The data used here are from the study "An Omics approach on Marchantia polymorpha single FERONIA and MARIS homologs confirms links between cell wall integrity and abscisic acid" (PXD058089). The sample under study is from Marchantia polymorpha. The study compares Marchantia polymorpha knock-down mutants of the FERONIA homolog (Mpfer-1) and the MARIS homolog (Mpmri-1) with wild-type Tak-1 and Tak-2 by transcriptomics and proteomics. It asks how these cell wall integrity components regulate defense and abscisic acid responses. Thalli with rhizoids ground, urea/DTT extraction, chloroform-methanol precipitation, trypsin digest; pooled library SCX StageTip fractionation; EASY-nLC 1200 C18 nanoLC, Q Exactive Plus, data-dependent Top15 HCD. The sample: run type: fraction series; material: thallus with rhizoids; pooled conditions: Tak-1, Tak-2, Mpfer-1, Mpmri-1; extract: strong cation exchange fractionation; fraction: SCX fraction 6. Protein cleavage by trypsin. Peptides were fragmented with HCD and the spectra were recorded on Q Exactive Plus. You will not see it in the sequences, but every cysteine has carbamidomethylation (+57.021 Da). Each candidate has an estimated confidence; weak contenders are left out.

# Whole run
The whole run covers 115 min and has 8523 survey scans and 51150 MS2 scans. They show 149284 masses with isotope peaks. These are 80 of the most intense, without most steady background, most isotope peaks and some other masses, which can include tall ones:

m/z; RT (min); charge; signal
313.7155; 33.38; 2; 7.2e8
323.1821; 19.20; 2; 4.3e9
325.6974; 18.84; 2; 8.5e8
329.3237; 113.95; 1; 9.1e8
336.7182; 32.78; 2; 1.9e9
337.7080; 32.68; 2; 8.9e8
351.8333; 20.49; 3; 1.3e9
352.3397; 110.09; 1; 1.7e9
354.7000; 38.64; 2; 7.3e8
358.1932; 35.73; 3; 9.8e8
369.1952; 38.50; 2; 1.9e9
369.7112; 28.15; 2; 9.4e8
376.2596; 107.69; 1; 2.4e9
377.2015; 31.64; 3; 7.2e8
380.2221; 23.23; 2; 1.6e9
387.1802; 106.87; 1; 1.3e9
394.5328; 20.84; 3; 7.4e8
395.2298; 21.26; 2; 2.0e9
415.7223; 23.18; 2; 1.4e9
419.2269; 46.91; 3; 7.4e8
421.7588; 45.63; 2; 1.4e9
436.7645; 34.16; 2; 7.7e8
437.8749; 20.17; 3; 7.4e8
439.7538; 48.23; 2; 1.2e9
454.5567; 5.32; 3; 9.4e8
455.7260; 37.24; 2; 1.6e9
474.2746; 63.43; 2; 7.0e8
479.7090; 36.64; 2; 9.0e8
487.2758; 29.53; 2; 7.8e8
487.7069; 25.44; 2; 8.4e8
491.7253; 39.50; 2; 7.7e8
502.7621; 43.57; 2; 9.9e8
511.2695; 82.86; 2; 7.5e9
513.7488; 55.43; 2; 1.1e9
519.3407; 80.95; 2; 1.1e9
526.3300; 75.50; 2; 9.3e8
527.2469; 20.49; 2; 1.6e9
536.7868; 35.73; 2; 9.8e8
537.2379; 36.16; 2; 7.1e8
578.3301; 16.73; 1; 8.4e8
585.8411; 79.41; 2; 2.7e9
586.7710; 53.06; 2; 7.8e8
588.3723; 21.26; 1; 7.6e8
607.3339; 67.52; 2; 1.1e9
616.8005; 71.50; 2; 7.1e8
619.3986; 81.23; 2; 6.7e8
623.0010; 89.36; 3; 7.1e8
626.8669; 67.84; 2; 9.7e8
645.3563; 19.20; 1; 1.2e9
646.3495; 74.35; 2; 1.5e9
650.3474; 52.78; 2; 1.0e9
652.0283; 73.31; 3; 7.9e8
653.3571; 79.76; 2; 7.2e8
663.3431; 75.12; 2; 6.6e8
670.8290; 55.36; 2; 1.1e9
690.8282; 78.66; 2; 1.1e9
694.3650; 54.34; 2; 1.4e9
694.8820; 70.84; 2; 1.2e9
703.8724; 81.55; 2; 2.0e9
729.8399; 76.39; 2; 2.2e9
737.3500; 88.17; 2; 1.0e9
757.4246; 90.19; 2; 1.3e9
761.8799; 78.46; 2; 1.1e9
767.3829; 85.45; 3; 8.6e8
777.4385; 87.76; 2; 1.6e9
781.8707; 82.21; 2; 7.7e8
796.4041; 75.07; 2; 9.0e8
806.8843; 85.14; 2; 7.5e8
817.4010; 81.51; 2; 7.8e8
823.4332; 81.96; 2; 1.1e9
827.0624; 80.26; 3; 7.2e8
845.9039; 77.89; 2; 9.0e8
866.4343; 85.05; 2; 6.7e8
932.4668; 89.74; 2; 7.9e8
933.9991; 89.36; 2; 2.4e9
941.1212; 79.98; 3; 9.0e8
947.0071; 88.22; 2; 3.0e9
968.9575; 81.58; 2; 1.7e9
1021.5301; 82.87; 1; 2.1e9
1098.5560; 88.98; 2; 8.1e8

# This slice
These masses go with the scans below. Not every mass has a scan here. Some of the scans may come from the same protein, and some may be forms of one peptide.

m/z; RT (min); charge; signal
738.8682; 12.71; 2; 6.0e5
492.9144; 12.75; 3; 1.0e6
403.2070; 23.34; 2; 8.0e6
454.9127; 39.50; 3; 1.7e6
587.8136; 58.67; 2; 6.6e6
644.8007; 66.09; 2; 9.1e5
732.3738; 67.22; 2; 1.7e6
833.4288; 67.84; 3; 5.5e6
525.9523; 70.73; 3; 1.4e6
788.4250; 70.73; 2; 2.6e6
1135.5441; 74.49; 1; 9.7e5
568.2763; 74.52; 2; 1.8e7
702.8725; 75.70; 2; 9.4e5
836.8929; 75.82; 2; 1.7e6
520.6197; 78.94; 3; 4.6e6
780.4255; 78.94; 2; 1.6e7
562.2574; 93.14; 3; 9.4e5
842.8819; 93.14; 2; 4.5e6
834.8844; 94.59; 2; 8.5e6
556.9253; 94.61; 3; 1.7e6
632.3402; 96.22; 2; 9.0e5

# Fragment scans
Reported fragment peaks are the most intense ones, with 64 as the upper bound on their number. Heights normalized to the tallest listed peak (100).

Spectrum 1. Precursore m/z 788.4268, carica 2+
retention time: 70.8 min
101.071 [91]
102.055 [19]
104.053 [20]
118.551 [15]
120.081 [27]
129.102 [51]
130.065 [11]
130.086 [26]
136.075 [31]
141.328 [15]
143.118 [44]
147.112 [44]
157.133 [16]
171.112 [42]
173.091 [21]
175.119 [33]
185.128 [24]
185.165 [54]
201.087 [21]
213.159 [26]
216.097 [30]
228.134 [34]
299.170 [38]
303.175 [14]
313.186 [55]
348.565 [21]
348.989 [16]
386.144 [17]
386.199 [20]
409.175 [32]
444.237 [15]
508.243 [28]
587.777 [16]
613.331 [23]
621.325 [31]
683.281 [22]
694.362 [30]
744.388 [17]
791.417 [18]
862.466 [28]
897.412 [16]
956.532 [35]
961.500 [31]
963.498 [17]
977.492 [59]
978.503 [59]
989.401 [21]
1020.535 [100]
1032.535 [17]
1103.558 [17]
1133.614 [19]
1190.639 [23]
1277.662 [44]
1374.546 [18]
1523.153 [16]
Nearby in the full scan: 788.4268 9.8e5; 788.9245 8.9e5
Ranked matches:
1. AVQSGLGTAAVIVM[Oxidation]DK (99%)
Source protein: NADH dehydrogenase [ubiquinone] flavoprotein 1, mitochondrial (AXG93_977s1130, A0A176WBR8)
Fragment matches:
147.112  y1
409.175  y3
508.243  y4
621.325  y5
862.466  y8
1020.535  y10
1133.614  y11
1190.639  y12
1277.662  y13
171.112  b2
299.170  b3
386.199  b4
613.331  b7
129.102  y1-H2O
130.086  y1-NH3
956.532  y10-CH4SO
694.362  y14-H2O++
744.388  y15-NH3++
143.118  a2
228.134  int(GLG)
101.071  Q immonium
104.053  M immonium

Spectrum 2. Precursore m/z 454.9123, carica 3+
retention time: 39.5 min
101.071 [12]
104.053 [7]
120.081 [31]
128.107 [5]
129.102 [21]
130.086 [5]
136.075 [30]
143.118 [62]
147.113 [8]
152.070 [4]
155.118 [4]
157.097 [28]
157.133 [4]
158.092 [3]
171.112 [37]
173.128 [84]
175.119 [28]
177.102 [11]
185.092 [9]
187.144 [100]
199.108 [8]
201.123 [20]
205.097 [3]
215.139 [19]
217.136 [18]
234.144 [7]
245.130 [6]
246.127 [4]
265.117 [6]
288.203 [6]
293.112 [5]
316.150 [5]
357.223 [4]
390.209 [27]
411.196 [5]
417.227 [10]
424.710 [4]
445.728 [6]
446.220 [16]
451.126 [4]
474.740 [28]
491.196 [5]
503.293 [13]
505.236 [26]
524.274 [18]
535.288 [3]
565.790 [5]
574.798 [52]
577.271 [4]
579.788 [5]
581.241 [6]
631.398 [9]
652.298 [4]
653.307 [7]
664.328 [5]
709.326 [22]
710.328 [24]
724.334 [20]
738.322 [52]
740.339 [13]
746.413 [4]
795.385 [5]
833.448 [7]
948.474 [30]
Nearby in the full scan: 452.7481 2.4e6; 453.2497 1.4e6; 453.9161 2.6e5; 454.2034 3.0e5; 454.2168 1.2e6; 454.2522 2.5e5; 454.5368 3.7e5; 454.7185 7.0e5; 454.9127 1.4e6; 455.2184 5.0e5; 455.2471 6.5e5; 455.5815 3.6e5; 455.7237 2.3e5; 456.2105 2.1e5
Ranked matches: none found

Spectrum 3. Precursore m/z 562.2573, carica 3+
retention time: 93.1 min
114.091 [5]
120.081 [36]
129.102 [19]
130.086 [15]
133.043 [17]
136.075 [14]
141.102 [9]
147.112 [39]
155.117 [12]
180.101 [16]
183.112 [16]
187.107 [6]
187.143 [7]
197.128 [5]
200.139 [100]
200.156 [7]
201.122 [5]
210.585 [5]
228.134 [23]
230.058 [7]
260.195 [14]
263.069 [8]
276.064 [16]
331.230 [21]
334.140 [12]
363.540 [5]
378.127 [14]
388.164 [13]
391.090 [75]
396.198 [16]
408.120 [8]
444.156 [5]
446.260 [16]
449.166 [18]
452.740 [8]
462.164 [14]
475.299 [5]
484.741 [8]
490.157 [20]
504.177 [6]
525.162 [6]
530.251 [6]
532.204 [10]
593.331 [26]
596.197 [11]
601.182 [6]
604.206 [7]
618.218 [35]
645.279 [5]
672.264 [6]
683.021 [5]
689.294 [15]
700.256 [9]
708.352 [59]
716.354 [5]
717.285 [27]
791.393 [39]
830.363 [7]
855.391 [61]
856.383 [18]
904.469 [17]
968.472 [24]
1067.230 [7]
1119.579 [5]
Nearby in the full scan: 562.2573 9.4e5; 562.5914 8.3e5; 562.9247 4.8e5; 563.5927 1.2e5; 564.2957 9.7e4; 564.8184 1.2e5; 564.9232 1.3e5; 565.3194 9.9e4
Ranked matches:
1. NICDDVLM[Oxidation]DFDALK (99%)
Source protein: NADH dehydrogenase [ubiquinone] flavoprotein 1, mitochondrial (AXG93_977s1130, A0A176WBR8)
Fragment matches:
147.112  y1
260.195  y2
331.230  y3
446.260  y4
593.331  y5
708.352  y6
855.391  y7
968.472  y8
484.741  y8++
228.134  b2
388.164  b3
618.218  b5
717.285  b6
830.363  b7
129.102  y1-H2O
130.086  y1-NH3
791.393  y7-CH4SO
904.469  y8-CH4SO
452.740  y8-CH4SO++
601.182  b5-NH3
700.256  b6-NH3
200.139  a2
689.294  a6
263.069  int(M[Oxidation]D)
276.064  int(CD)
334.140  int(FDA)
378.127  int(DFD)
391.090  int(CDD)
449.166  int(DFDA)
490.157  int(CDDV)
504.177  int(ICDD)
525.162  int(M[Oxidation]DFD)
120.081  F immonium
133.043  C(cam) immonium

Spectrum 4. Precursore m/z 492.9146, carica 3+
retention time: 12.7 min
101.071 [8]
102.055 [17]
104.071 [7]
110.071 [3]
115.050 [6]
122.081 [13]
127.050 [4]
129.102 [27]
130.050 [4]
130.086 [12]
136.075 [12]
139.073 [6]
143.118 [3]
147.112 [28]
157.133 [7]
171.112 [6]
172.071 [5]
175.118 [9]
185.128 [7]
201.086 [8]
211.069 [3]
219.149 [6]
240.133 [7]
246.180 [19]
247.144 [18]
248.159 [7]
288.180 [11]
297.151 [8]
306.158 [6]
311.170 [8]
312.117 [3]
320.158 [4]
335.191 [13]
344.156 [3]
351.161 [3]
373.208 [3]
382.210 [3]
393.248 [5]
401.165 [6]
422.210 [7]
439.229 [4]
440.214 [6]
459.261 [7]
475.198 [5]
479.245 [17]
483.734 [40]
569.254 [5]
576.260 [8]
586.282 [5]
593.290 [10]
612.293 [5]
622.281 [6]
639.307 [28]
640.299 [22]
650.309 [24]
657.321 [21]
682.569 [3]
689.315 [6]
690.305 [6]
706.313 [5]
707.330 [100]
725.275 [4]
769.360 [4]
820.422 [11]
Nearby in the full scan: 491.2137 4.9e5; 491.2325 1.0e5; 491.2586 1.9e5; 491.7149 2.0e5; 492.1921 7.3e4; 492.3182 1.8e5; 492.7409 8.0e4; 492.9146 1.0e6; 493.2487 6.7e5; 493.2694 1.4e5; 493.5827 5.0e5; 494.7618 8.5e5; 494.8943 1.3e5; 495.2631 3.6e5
Ranked matches:
1. QKAEEALGGNGSSTK (99%)
Source protein: Glycosyltransferase (AXG93_1593s1740, A0A176WP07)
Fragment matches:
147.112  y1
248.159  y2
335.191  y3
479.245  y5
593.290  y6
297.151  y6++
650.309  y7
707.330  y8
586.282  b5
657.321  b6
129.102  y1-H2O
130.086  y1-NH3
576.260  y6-NH3
689.315  y8-H2O
690.305  y8-NH3
240.133  b2-NH3
311.170  b3-NH3
439.229  b4-H2O
440.214  b4-NH3
569.254  b5-NH3
639.307  b6-H2O
640.299  b6-NH3
320.158  b6-H2O++
101.071  a1
115.050  int(GG)
143.118  int(LG-CO)
157.133  int(AL-CO)
171.112  int(LG)
172.071  int(GN)
185.128  int(AL)
201.086  int(AE)
401.165  int(AEEA)
102.055  E immonium

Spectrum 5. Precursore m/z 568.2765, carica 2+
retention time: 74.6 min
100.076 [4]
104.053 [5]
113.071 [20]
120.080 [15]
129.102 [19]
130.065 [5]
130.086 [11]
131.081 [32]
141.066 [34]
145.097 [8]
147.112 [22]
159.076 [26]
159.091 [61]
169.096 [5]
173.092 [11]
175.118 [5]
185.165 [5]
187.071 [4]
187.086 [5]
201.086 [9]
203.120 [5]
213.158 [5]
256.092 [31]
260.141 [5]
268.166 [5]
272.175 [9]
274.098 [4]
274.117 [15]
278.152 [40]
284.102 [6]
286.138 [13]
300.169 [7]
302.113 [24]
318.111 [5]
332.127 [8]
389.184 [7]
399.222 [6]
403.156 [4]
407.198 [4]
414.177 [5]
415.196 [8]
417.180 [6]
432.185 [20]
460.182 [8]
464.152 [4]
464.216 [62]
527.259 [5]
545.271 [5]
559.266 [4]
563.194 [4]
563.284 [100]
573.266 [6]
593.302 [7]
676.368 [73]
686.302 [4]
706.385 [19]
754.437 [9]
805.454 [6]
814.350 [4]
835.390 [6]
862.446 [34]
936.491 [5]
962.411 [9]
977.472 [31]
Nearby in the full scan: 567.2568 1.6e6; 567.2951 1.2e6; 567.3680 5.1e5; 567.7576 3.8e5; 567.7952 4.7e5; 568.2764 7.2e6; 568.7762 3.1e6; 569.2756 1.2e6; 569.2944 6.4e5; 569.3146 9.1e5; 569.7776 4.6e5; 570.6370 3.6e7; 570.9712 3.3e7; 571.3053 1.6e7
Ranked matches:
1. GTDWIVGEMK (99%)
Source protein: NADH dehydrogenase [ubiquinone] flavoprotein 1, mitochondrial (AXG93_977s1130, A0A176WBR8)
Fragment matches:
147.112  y1
278.152  y2
407.198  y3
464.216  y4
563.284  y5
676.368  y6
862.446  y7
977.472  y8
159.076  b2
460.182  b4
573.266  b5
129.102  y1-H2O
130.086  y1-NH3
260.141  y2-H2O
389.184  y3-H2O
545.271  y5-H2O
141.066  b2-H2O
256.092  b3-H2O
131.081  a2
432.185  a4
559.266  p-H2O++
185.165  int(IV-CO)
187.071  int(GE)
213.158  int(IV)
272.175  int(WI-CO)
274.117  int(DW-CO)
286.138  int(VGE)
300.169  int(WI)
302.113  int(DW)
318.111  int(GEM)
399.222  int(IVGE)
415.196  int(DWI)
417.180  int(VGEM)
104.053  M immonium
159.091  W immonium

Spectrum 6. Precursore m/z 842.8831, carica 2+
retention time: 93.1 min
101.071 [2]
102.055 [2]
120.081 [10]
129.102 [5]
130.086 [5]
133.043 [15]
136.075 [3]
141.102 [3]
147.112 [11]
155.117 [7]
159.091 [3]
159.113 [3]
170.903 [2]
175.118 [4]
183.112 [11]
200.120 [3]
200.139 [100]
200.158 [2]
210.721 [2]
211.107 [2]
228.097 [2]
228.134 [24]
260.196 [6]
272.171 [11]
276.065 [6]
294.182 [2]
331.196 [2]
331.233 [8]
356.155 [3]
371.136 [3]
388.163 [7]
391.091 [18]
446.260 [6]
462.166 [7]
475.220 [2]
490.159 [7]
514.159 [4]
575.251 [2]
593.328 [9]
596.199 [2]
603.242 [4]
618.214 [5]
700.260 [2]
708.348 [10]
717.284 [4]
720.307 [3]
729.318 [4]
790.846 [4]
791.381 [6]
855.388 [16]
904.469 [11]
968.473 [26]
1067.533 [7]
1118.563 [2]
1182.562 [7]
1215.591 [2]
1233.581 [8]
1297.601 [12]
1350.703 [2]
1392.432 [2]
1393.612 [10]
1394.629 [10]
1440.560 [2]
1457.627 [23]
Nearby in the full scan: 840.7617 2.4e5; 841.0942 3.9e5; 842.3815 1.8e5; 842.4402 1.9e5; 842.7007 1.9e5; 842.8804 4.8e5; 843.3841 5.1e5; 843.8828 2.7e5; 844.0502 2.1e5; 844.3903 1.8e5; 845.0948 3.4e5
Same neutral mass as scan 3, at another charge and at about the same time. The peaks in common include that scan's y1, y2, y3, y4, y5, y6, y7 and y8.
Ranked matches:
1. NICDDVLM[Oxidation]DFDALK (99%)
Source protein: NADH dehydrogenase [ubiquinone] flavoprotein 1, mitochondrial (AXG93_977s1130, A0A176WBR8)
Fragment matches:
147.112  y1
260.196  y2
331.233  y3
446.260  y4
593.328  y5
708.348  y6
855.388  y7
968.473  y8
1067.533  y9
1182.562  y10
1297.601  y11
1457.627  y12
729.318  y12++
228.134  b2
388.163  b3
618.214  b5
717.284  b6
129.102  y1-H2O
130.086  y1-NH3
904.469  y8-CH4SO
1118.563  y10-CH4SO
720.307  y12-H2O++
211.107  b2-NH3
371.136  b3-NH3
700.260  b6-NH3
200.139  a2
276.065  int(CD)
391.091  int(CDD)
475.220  int(DVLM[Oxidation])
490.159  int(CDDV)
120.081  F immonium
133.043  C(cam) immonium

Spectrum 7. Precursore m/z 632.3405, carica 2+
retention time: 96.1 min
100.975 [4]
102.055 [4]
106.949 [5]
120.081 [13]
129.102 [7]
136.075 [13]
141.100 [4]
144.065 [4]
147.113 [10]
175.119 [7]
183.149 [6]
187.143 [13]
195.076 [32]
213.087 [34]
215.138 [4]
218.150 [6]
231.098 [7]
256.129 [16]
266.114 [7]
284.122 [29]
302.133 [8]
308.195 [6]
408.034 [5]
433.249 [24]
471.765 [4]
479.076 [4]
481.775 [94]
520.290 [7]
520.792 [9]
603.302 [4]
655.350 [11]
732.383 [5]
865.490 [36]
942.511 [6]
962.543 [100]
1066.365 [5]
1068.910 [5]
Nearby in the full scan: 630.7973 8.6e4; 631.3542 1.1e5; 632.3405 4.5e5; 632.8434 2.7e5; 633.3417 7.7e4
Ranked matches:
1. [Acetyl]-TSAPPLSFFVR (99%)
Source protein: Eukaryotic translation initiation factor 2A (Mp_4g10950, A0AAF6B8M8)
Fragment matches:
175.119  y1
655.350  y5
865.490  y7
433.249  y7++
962.543  y8
481.775  y8++
144.065  b1
231.098  b2
302.133  b3
213.087  b2-H2O
284.122  b3-H2O
256.129  int(SAP)
308.195  int(PPL)
120.081  F immonium

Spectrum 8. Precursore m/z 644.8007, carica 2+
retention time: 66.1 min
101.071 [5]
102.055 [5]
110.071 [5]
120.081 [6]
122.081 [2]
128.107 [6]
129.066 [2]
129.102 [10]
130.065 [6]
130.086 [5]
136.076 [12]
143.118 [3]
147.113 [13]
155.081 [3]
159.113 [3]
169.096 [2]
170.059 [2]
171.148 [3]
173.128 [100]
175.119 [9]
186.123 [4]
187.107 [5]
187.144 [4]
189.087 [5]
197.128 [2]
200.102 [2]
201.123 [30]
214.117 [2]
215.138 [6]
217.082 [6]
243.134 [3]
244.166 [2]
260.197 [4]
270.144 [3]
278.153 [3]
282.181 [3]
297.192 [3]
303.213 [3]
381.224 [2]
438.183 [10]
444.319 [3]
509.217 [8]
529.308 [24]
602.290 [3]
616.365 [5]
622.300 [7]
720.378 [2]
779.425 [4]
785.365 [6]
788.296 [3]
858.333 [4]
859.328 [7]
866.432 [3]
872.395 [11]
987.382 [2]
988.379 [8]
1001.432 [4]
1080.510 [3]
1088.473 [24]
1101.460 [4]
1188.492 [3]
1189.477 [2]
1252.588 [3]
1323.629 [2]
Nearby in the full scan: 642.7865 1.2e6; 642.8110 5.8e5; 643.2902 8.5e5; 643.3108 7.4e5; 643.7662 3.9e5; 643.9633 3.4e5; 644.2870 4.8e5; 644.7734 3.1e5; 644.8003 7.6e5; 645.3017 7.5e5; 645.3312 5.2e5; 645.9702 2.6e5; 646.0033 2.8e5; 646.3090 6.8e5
Ranked matches:
1. SISESYLACMK (99%)
Source protein: histone deacetylase (AXG93_4193s1210, A0A176W531)
Fragment matches:
147.113  y1
278.153  y2
438.183  y3
509.217  y4
622.300  y5
785.365  y6
872.395  y7
1001.432  y8
1088.473  y9
201.123  b2
129.102  y1-H2O
130.086  y1-NH3
270.144  b3-H2O
173.128  a2
189.087  int(SE-CO)
217.082  int(SE)
102.055  E immonium
136.076  Y immonium
Likely interfering peptide: TVITGHATAGDEYGDALLK/3 at m/z 644.66, with y2 260.197, y4 444.319, y6 616.365, y7 779.425, y10 1080.510, y13 1323.629

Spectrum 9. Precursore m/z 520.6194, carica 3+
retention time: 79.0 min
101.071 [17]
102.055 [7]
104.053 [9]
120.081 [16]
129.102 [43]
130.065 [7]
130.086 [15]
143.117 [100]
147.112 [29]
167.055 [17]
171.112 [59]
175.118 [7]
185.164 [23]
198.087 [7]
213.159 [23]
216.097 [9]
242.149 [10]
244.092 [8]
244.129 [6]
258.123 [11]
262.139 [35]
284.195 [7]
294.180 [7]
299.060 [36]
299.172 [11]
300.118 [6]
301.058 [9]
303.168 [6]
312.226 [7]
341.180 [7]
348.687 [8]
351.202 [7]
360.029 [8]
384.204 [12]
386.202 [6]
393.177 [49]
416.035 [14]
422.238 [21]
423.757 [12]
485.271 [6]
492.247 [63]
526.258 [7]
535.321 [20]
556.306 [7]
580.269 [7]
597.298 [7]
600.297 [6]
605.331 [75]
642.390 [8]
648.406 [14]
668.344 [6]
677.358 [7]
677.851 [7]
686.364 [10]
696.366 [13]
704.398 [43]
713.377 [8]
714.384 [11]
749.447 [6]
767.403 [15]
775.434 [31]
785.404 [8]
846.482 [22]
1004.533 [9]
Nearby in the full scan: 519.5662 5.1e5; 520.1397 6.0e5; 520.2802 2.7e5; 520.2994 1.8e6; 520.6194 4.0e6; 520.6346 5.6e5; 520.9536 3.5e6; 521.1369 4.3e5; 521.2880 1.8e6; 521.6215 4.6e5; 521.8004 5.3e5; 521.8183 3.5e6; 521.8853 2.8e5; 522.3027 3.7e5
Relative to scan 1, the neutral mass is about 16.00 Da lighter. Shared peaks include that scan's b2, b3, b4 and y1. Shifted by that mass: scan 1's y3 to 393.177, y4 to 492.247, y5 to 605.331, y10 to 1004.533.
Ranked matches:
1. AVQSGLGTAAVIVMDK (99%)
Source protein: NADH dehydrogenase [ubiquinone] flavoprotein 1, mitochondrial (AXG93_977s1130, A0A176WBR8)
Fragment matches:
147.112  y1
262.139  y2
393.177  y3
492.247  y4
605.331  y5
303.168  y5++
704.398  y6
775.434  y7
1004.533  y10
171.112  b2
299.172  b3
386.202  b4
556.306  b6
129.102  y1-H2O
130.086  y1-NH3
244.129  y2-H2O
686.364  y14-H2O++
696.366  b8-H2O
767.403  b9-H2O
143.117  a2
185.164  int(VI-CO)
198.087  int(QS-H2O)
213.159  int(VI)
216.097  int(QS)
242.149  int(AAV)
284.195  int(AVI)
312.226  int(VIV)
101.071  Q immonium
104.053  M immonium
Likely interfering peptide: IKNEIDPTLIAGFK/3 at m/z 520.30, with y2 294.180, y3 351.202, y4 422.238, b4 485.271, y5 535.321, y6 648.406, b6 713.377, y7 749.447

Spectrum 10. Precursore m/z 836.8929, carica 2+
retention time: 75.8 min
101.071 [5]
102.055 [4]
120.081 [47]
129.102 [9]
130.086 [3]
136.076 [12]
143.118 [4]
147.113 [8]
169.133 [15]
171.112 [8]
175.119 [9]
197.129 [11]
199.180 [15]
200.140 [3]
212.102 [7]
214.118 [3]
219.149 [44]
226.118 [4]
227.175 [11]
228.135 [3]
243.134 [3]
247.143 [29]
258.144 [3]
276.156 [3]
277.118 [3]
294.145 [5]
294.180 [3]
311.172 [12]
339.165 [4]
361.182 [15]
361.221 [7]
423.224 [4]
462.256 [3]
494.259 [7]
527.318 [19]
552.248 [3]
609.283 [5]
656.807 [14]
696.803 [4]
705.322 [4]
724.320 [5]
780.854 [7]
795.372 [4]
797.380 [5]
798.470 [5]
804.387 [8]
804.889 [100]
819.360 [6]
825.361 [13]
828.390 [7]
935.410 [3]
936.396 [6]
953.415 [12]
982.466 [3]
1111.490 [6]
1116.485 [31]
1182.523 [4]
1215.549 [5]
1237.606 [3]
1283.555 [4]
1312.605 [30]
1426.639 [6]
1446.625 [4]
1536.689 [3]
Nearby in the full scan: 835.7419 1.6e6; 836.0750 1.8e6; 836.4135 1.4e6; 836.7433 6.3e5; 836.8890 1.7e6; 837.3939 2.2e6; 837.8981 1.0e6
Ranked matches:
1. FVNPVYQTDDAFEK (99%)
Source protein: Glycosyltransferase (AXG93_1593s1740, A0A176WP07)
Fragment matches:
147.113  y1
276.156  y2
423.224  y3
494.259  y4
609.283  y5
724.320  y6
825.361  y7
953.415  y8
1116.485  y9
1215.549  y10
1312.605  y11
656.807  y11++
1426.639  y12
247.143  b2
361.182  b3
129.102  y1-H2O
130.086  y1-NH3
258.144  y2-H2O
935.410  y8-H2O
936.396  y8-NH3
705.322  y12-NH3++
219.149  a2
828.390  p-NH3++
169.133  int(PV-CO)
197.129  int(PV)
212.102  int(NP)
214.118  int(VN)
277.118  int(FE)
311.172  int(VNP)
101.071  Q immonium
102.055  E immonium
120.081  F immonium
136.076  Y immonium

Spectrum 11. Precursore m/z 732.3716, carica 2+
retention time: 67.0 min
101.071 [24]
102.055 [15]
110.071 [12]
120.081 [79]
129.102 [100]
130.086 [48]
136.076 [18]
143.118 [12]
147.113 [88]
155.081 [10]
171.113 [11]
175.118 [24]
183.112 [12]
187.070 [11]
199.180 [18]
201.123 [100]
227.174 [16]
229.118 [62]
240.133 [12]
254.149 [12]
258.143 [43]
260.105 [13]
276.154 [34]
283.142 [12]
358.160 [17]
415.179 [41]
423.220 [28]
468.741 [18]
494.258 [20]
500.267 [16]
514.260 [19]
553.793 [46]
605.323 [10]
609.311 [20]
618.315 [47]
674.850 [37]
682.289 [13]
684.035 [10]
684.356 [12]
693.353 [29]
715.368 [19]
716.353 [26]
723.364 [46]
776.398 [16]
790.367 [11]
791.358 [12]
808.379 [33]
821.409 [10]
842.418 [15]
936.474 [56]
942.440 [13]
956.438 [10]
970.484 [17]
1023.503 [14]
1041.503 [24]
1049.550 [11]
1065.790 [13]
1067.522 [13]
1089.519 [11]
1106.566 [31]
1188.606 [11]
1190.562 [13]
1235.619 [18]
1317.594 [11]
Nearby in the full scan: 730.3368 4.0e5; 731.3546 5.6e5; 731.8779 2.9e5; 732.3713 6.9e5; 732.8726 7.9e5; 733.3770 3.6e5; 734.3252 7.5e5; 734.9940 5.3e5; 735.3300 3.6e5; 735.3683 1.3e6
Ranked matches:
1. DLEGLKDAQAFEK (99%)
Source protein: XS domain-containing protein (AXG93_436s1370, A0A176VES8)
Fragment matches:
147.113  y1
276.154  y2
423.220  y3
494.258  y4
693.353  y6
808.379  y7
936.474  y8
468.741  y8++
1049.550  y9
1106.566  y10
553.793  y10++
1235.619  y11
618.315  y11++
674.850  y12++
229.118  b2
358.160  b3
415.179  b4
842.418  b8
970.484  b9
1041.503  b10
129.102  y1-H2O
130.086  y1-NH3
258.143  y2-H2O
790.367  y7-H2O
791.358  y7-NH3
609.311  y11-H2O++
1023.503  b10-H2O
201.123  a2
723.364  p-H2O++
143.118  int(GL-CO)
171.113  int(GL)
187.070  int(EG)
101.071  Q immonium
102.055  E immonium
120.081  F immonium

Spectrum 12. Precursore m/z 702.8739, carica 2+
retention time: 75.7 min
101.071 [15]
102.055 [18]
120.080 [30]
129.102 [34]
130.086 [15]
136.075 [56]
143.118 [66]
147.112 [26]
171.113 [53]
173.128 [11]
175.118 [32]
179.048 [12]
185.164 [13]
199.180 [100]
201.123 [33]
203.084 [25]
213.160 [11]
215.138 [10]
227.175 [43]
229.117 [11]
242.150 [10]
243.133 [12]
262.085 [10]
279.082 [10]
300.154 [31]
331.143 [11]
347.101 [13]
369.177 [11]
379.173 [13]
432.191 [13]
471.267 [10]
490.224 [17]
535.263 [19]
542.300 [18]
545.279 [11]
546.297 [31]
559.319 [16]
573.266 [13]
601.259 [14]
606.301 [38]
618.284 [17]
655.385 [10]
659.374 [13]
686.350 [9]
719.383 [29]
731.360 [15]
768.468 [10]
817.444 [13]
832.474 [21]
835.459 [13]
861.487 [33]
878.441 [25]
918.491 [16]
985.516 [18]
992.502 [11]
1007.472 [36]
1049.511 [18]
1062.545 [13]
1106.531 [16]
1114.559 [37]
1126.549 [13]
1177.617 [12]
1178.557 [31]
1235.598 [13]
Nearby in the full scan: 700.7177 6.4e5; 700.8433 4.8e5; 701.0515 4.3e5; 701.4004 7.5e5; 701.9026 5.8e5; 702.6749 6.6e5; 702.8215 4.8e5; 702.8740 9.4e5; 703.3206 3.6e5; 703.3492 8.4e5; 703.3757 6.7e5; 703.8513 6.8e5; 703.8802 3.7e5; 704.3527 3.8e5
Ranked matches:
1. LIEGCLIAGVGM[Oxidation]R (99%)
Source protein: NADH dehydrogenase [ubiquinone] flavoprotein 1, mitochondrial (AXG93_977s1130, A0A176WBR8)
Fragment matches:
175.118  y1
379.173  y3
535.263  y5
606.301  y6
719.383  y7
832.474  y8
992.502  y9
1049.511  y10
1178.557  y11
227.175  b2
573.266  b5
686.350  b6
471.267  y5-CH4SO
542.300  y6-CH4SO
655.385  y7-CH4SO
768.468  y8-CH4SO
985.516  y10-CH4SO
1114.559  y11-CH4SO
199.180  a2
242.150  int(IAG)
331.143  int(GCL)
347.101  int(EGC)
102.055  E immonium
Likely interfering peptide: GIEVEFLQNNDK/2 at m/z 703.35, with y1 147.112, b2 171.113, b3 300.154, y4 490.224, y5 618.284, y6 731.360, y8 1007.472

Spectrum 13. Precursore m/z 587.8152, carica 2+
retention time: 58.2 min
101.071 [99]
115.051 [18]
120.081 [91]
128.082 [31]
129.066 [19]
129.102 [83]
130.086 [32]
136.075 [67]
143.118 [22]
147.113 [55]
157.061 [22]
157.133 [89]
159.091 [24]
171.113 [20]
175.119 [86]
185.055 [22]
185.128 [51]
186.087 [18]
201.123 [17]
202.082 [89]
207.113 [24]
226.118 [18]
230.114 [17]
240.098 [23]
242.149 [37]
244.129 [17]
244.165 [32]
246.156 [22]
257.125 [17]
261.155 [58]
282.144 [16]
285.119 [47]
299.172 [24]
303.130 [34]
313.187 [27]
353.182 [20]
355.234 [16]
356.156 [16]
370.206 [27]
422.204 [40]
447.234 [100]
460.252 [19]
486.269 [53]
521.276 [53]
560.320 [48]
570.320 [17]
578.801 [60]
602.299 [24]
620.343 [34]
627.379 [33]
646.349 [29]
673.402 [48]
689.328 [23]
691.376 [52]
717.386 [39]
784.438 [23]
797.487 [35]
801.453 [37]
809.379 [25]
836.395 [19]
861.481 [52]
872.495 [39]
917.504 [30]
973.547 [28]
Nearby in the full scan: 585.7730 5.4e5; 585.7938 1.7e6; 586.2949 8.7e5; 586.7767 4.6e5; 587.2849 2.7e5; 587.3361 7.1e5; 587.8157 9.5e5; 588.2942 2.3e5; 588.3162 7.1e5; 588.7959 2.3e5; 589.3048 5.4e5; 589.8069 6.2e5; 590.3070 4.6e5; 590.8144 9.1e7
Ranked matches:
1. SNTAQLIWNK (99%)
Source protein: Eukaryotic translation initiation factor 2A (Mp_4g10950, A0AAF6B8M8)
Fragment matches:
147.113  y1
261.155  y2
447.234  y3
560.320  y4
673.402  y5
801.453  y6
872.495  y7
973.547  y8
202.082  b2
303.130  b3
129.102  y1-H2O
130.086  y1-NH3
244.129  y2-NH3
784.438  y6-NH3
185.055  b2-NH3
285.119  b3-H2O
356.156  b4-H2O
313.187  int(AQL)
355.234  int(QLI)
101.071  Q immonium
159.091  W immonium

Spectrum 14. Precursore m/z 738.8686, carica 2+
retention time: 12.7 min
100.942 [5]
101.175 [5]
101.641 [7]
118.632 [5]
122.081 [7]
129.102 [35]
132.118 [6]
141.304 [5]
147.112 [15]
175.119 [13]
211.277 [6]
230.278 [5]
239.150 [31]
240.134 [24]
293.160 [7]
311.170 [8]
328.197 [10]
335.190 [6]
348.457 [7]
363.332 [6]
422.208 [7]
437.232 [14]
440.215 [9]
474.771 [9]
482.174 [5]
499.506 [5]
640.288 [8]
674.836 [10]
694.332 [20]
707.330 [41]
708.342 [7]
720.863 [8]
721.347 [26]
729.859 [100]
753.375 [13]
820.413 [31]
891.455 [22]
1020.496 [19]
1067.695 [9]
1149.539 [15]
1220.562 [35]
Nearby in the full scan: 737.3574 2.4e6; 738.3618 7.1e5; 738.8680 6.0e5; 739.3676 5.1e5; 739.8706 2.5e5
The same neutral mass as scan 4, at another charge and at about the same time. The peaks in common include scan 4's y1, y3 and y8.
Ranked matches:
1. QKAEEALGGNGSSTK (99%)
Source protein: Glycosyltransferase (AXG93_1593s1740, A0A176WP07)
Fragment matches:
147.112  y1
335.190  y3
707.330  y8
820.413  y9
891.455  y10
1020.496  y11
1149.539  y12
1220.562  y13
674.836  y14++
328.197  b3
129.102  y1-H2O
239.150  b2-H2O
240.134  b2-NH3
311.170  b3-NH3
440.215  b4-NH3
640.288  b6-NH3
753.375  b7-NH3
729.859  p-H2O++

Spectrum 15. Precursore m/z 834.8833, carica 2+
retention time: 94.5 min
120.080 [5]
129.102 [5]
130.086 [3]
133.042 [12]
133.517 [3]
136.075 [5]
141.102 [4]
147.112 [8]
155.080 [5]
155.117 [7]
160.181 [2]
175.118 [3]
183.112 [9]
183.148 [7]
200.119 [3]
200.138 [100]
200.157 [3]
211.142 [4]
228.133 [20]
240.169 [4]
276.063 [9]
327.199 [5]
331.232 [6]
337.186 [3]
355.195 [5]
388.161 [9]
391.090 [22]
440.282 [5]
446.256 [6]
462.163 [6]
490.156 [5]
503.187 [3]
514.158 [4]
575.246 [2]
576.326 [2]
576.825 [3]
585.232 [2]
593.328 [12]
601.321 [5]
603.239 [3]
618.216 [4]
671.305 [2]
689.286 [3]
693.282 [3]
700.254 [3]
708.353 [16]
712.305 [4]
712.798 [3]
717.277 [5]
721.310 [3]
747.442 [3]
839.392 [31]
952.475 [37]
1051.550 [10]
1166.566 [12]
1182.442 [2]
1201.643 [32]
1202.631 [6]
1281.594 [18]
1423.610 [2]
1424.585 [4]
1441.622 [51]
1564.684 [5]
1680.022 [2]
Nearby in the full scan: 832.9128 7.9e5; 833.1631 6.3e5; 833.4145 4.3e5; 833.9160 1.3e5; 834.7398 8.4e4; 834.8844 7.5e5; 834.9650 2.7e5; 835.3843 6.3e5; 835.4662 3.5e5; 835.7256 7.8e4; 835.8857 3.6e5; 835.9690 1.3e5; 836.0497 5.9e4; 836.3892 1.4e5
Against scan 3, this peptide measures about 16.00 Da lighter. Shared peaks include scan 3's b3, b5, b6, y1, y3, y4, y5 and y6. Shifted by that mass: scan 3's y7 to 839.392, y8 to 952.475.
Ranked matches:
1. NICDDVLMDFDALK (99%)
Source protein: NADH dehydrogenase [ubiquinone] flavoprotein 1, mitochondrial (AXG93_977s1130, A0A176WBR8)
Fragment matches:
147.112  y1
331.232  y3
446.256  y4
593.328  y5
708.353  y6
839.392  y7
952.475  y8
1051.550  y9
1166.566  y10
1281.594  y11
1441.622  y12
721.310  y12++
228.133  b2
388.161  b3
503.187  b4
618.216  b5
717.277  b6
129.102  y1-H2O
130.086  y1-NH3
1423.610  y12-H2O
1424.585  y12-NH3
712.305  y12-H2O++
712.798  y12-NH3++
700.254  b6-NH3
200.138  a2
689.286  a6
276.063  int(CD)
391.090  int(CDD)
490.156  int(CDDV)
120.080  F immonium
133.042  C(cam) immonium

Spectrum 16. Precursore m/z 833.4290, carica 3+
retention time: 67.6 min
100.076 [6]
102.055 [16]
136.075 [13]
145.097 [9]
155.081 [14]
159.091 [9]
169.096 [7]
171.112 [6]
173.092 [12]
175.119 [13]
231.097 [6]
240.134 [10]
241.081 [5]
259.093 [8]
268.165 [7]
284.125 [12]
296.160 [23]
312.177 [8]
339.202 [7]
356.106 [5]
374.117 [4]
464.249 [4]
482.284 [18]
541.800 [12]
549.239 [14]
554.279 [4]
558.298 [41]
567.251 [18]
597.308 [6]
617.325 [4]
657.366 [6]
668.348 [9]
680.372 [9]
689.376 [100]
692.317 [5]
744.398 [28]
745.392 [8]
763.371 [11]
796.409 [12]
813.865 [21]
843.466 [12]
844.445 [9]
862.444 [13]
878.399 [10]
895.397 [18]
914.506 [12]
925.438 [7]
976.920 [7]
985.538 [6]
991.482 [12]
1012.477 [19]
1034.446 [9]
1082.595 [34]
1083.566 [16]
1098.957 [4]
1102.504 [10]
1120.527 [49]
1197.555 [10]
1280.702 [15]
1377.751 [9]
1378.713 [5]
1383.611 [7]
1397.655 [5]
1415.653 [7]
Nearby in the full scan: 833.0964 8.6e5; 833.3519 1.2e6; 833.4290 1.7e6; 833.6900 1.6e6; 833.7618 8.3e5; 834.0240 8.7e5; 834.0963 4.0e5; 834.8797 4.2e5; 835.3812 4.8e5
Ranked matches:
1. EGAHTAPVVEEPPTPAAVSVPAQSR isolated at M+1 (99%)
Source protein: histone deacetylase (AXG93_4193s1210, A0A176W531)
Fragment matches:
175.119  y1
558.298  y5
657.366  y6
744.398  y7
843.466  y8
914.506  y9
985.538  y10
1082.595  y11
541.800  y11++
1280.702  y13
1377.751  y14
689.376  y14++
567.251  b6
763.371  b8
862.444  b9
991.482  b10
1120.527  b11
680.372  y14-H2O++
549.239  b6-H2O
1102.504  b11-H2O
1397.655  b14-H2O
102.055  a1
145.097  int(TA-CO)
155.081  int(TA-H2O)
169.096  int(AP)
171.112  int(AV)
173.092  int(TA)
231.097  int(EE-CO)
240.134  int(PAA)
241.081  int(EE-H2O)
259.093  int(EE)
268.165  int(APV)
296.160  int(PPT)
339.202  int(PAAV)
464.249  int(PPTPA)
554.279  int(PVVEE)

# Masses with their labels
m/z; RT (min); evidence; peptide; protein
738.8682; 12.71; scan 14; QKAEEALGGNGSSTK; Glycosyltransferase (A0A176WP07)
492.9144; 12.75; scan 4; QKAEEALGGNGSSTK; Glycosyltransferase (A0A176WP07)
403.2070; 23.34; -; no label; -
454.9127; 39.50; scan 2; no label; -
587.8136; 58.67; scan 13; SNTAQLIWNK; Eukaryotic translation initiation factor 2A (A0AAF6B8M8)
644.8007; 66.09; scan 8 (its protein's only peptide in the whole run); SISESYLACMK; histone deacetylase (A0A176W531) (rests on one peptide)
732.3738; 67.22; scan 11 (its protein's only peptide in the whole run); DLEGLKDAQAFEK; XS domain-containing protein (A0A176VES8) (rests on one peptide)
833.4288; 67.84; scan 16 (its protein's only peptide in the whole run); EGAHTAPVVEEPPTPAAVSVPAQSR isolated at M+1; histone deacetylase (A0A176W531) (rests on one peptide)
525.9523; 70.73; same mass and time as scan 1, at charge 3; AVQSGLGTAAVIVM[Oxidation]DK; NADH dehydrogenase [ubiquinone] flavoprotein 1, mitochondrial (A0A176WBR8)
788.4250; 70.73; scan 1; AVQSGLGTAAVIVM[Oxidation]DK; NADH dehydrogenase [ubiquinone] flavoprotein 1, mitochondrial (A0A176WBR8)
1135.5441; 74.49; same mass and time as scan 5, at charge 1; GTDWIVGEMK; NADH dehydrogenase [ubiquinone] flavoprotein 1, mitochondrial (A0A176WBR8)
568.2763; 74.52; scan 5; GTDWIVGEMK; NADH dehydrogenase [ubiquinone] flavoprotein 1, mitochondrial (A0A176WBR8)
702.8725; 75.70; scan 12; LIEGCLIAGVGM[Oxidation]R; NADH dehydrogenase [ubiquinone] flavoprotein 1, mitochondrial (A0A176WBR8)
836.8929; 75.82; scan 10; FVNPVYQTDDAFEK; Glycosyltransferase (A0A176WP07)
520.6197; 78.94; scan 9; AVQSGLGTAAVIVMDK; NADH dehydrogenase [ubiquinone] flavoprotein 1, mitochondrial (A0A176WBR8)
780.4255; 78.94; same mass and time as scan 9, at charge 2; AVQSGLGTAAVIVMDK; NADH dehydrogenase [ubiquinone] flavoprotein 1, mitochondrial (A0A176WBR8)
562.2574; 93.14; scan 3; NICDDVLM[Oxidation]DFDALK; NADH dehydrogenase [ubiquinone] flavoprotein 1, mitochondrial (A0A176WBR8)
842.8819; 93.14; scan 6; NICDDVLM[Oxidation]DFDALK; NADH dehydrogenase [ubiquinone] flavoprotein 1, mitochondrial (A0A176WBR8)
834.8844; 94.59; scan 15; NICDDVLMDFDALK; NADH dehydrogenase [ubiquinone] flavoprotein 1, mitochondrial (A0A176WBR8)
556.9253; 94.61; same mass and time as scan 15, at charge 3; NICDDVLMDFDALK; NADH dehydrogenase [ubiquinone] flavoprotein 1, mitochondrial (A0A176WBR8)
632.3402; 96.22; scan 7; [Acetyl]-TSAPPLSFFVR; Eukaryotic translation initiation factor 2A (A0AAF6B8M8)

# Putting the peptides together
- Scans 1, 3, 5, 6, 9, 12 and 15: 4 peptides of NADH dehydrogenase [ubiquinone] flavoprotein 1, mitochondrial (AXG93_977s1130, A0A176WBR8). These scans cover residues 157-166, 223-235 and 415-444 of its 550 residues.
- Scans 4, 10 and 14: 2 peptides of Glycosyltransferase (AXG93_1593s1740, A0A176WP07). These scans cover residues 99-112 and 474-488 of its 513 residues.
- Scans 7 and 13: 2 peptides of Eukaryotic translation initiation factor 2A (Mp_4g10950, A0AAF6B8M8). These scans cover residues 2-12 and 216-225 of its 493 residues.
- Scans 8 and 16: 2 peptides of histone deacetylase (AXG93_4193s1210, A0A176W531). These scans cover residues 656-666 and 795-819 of its 875 residues.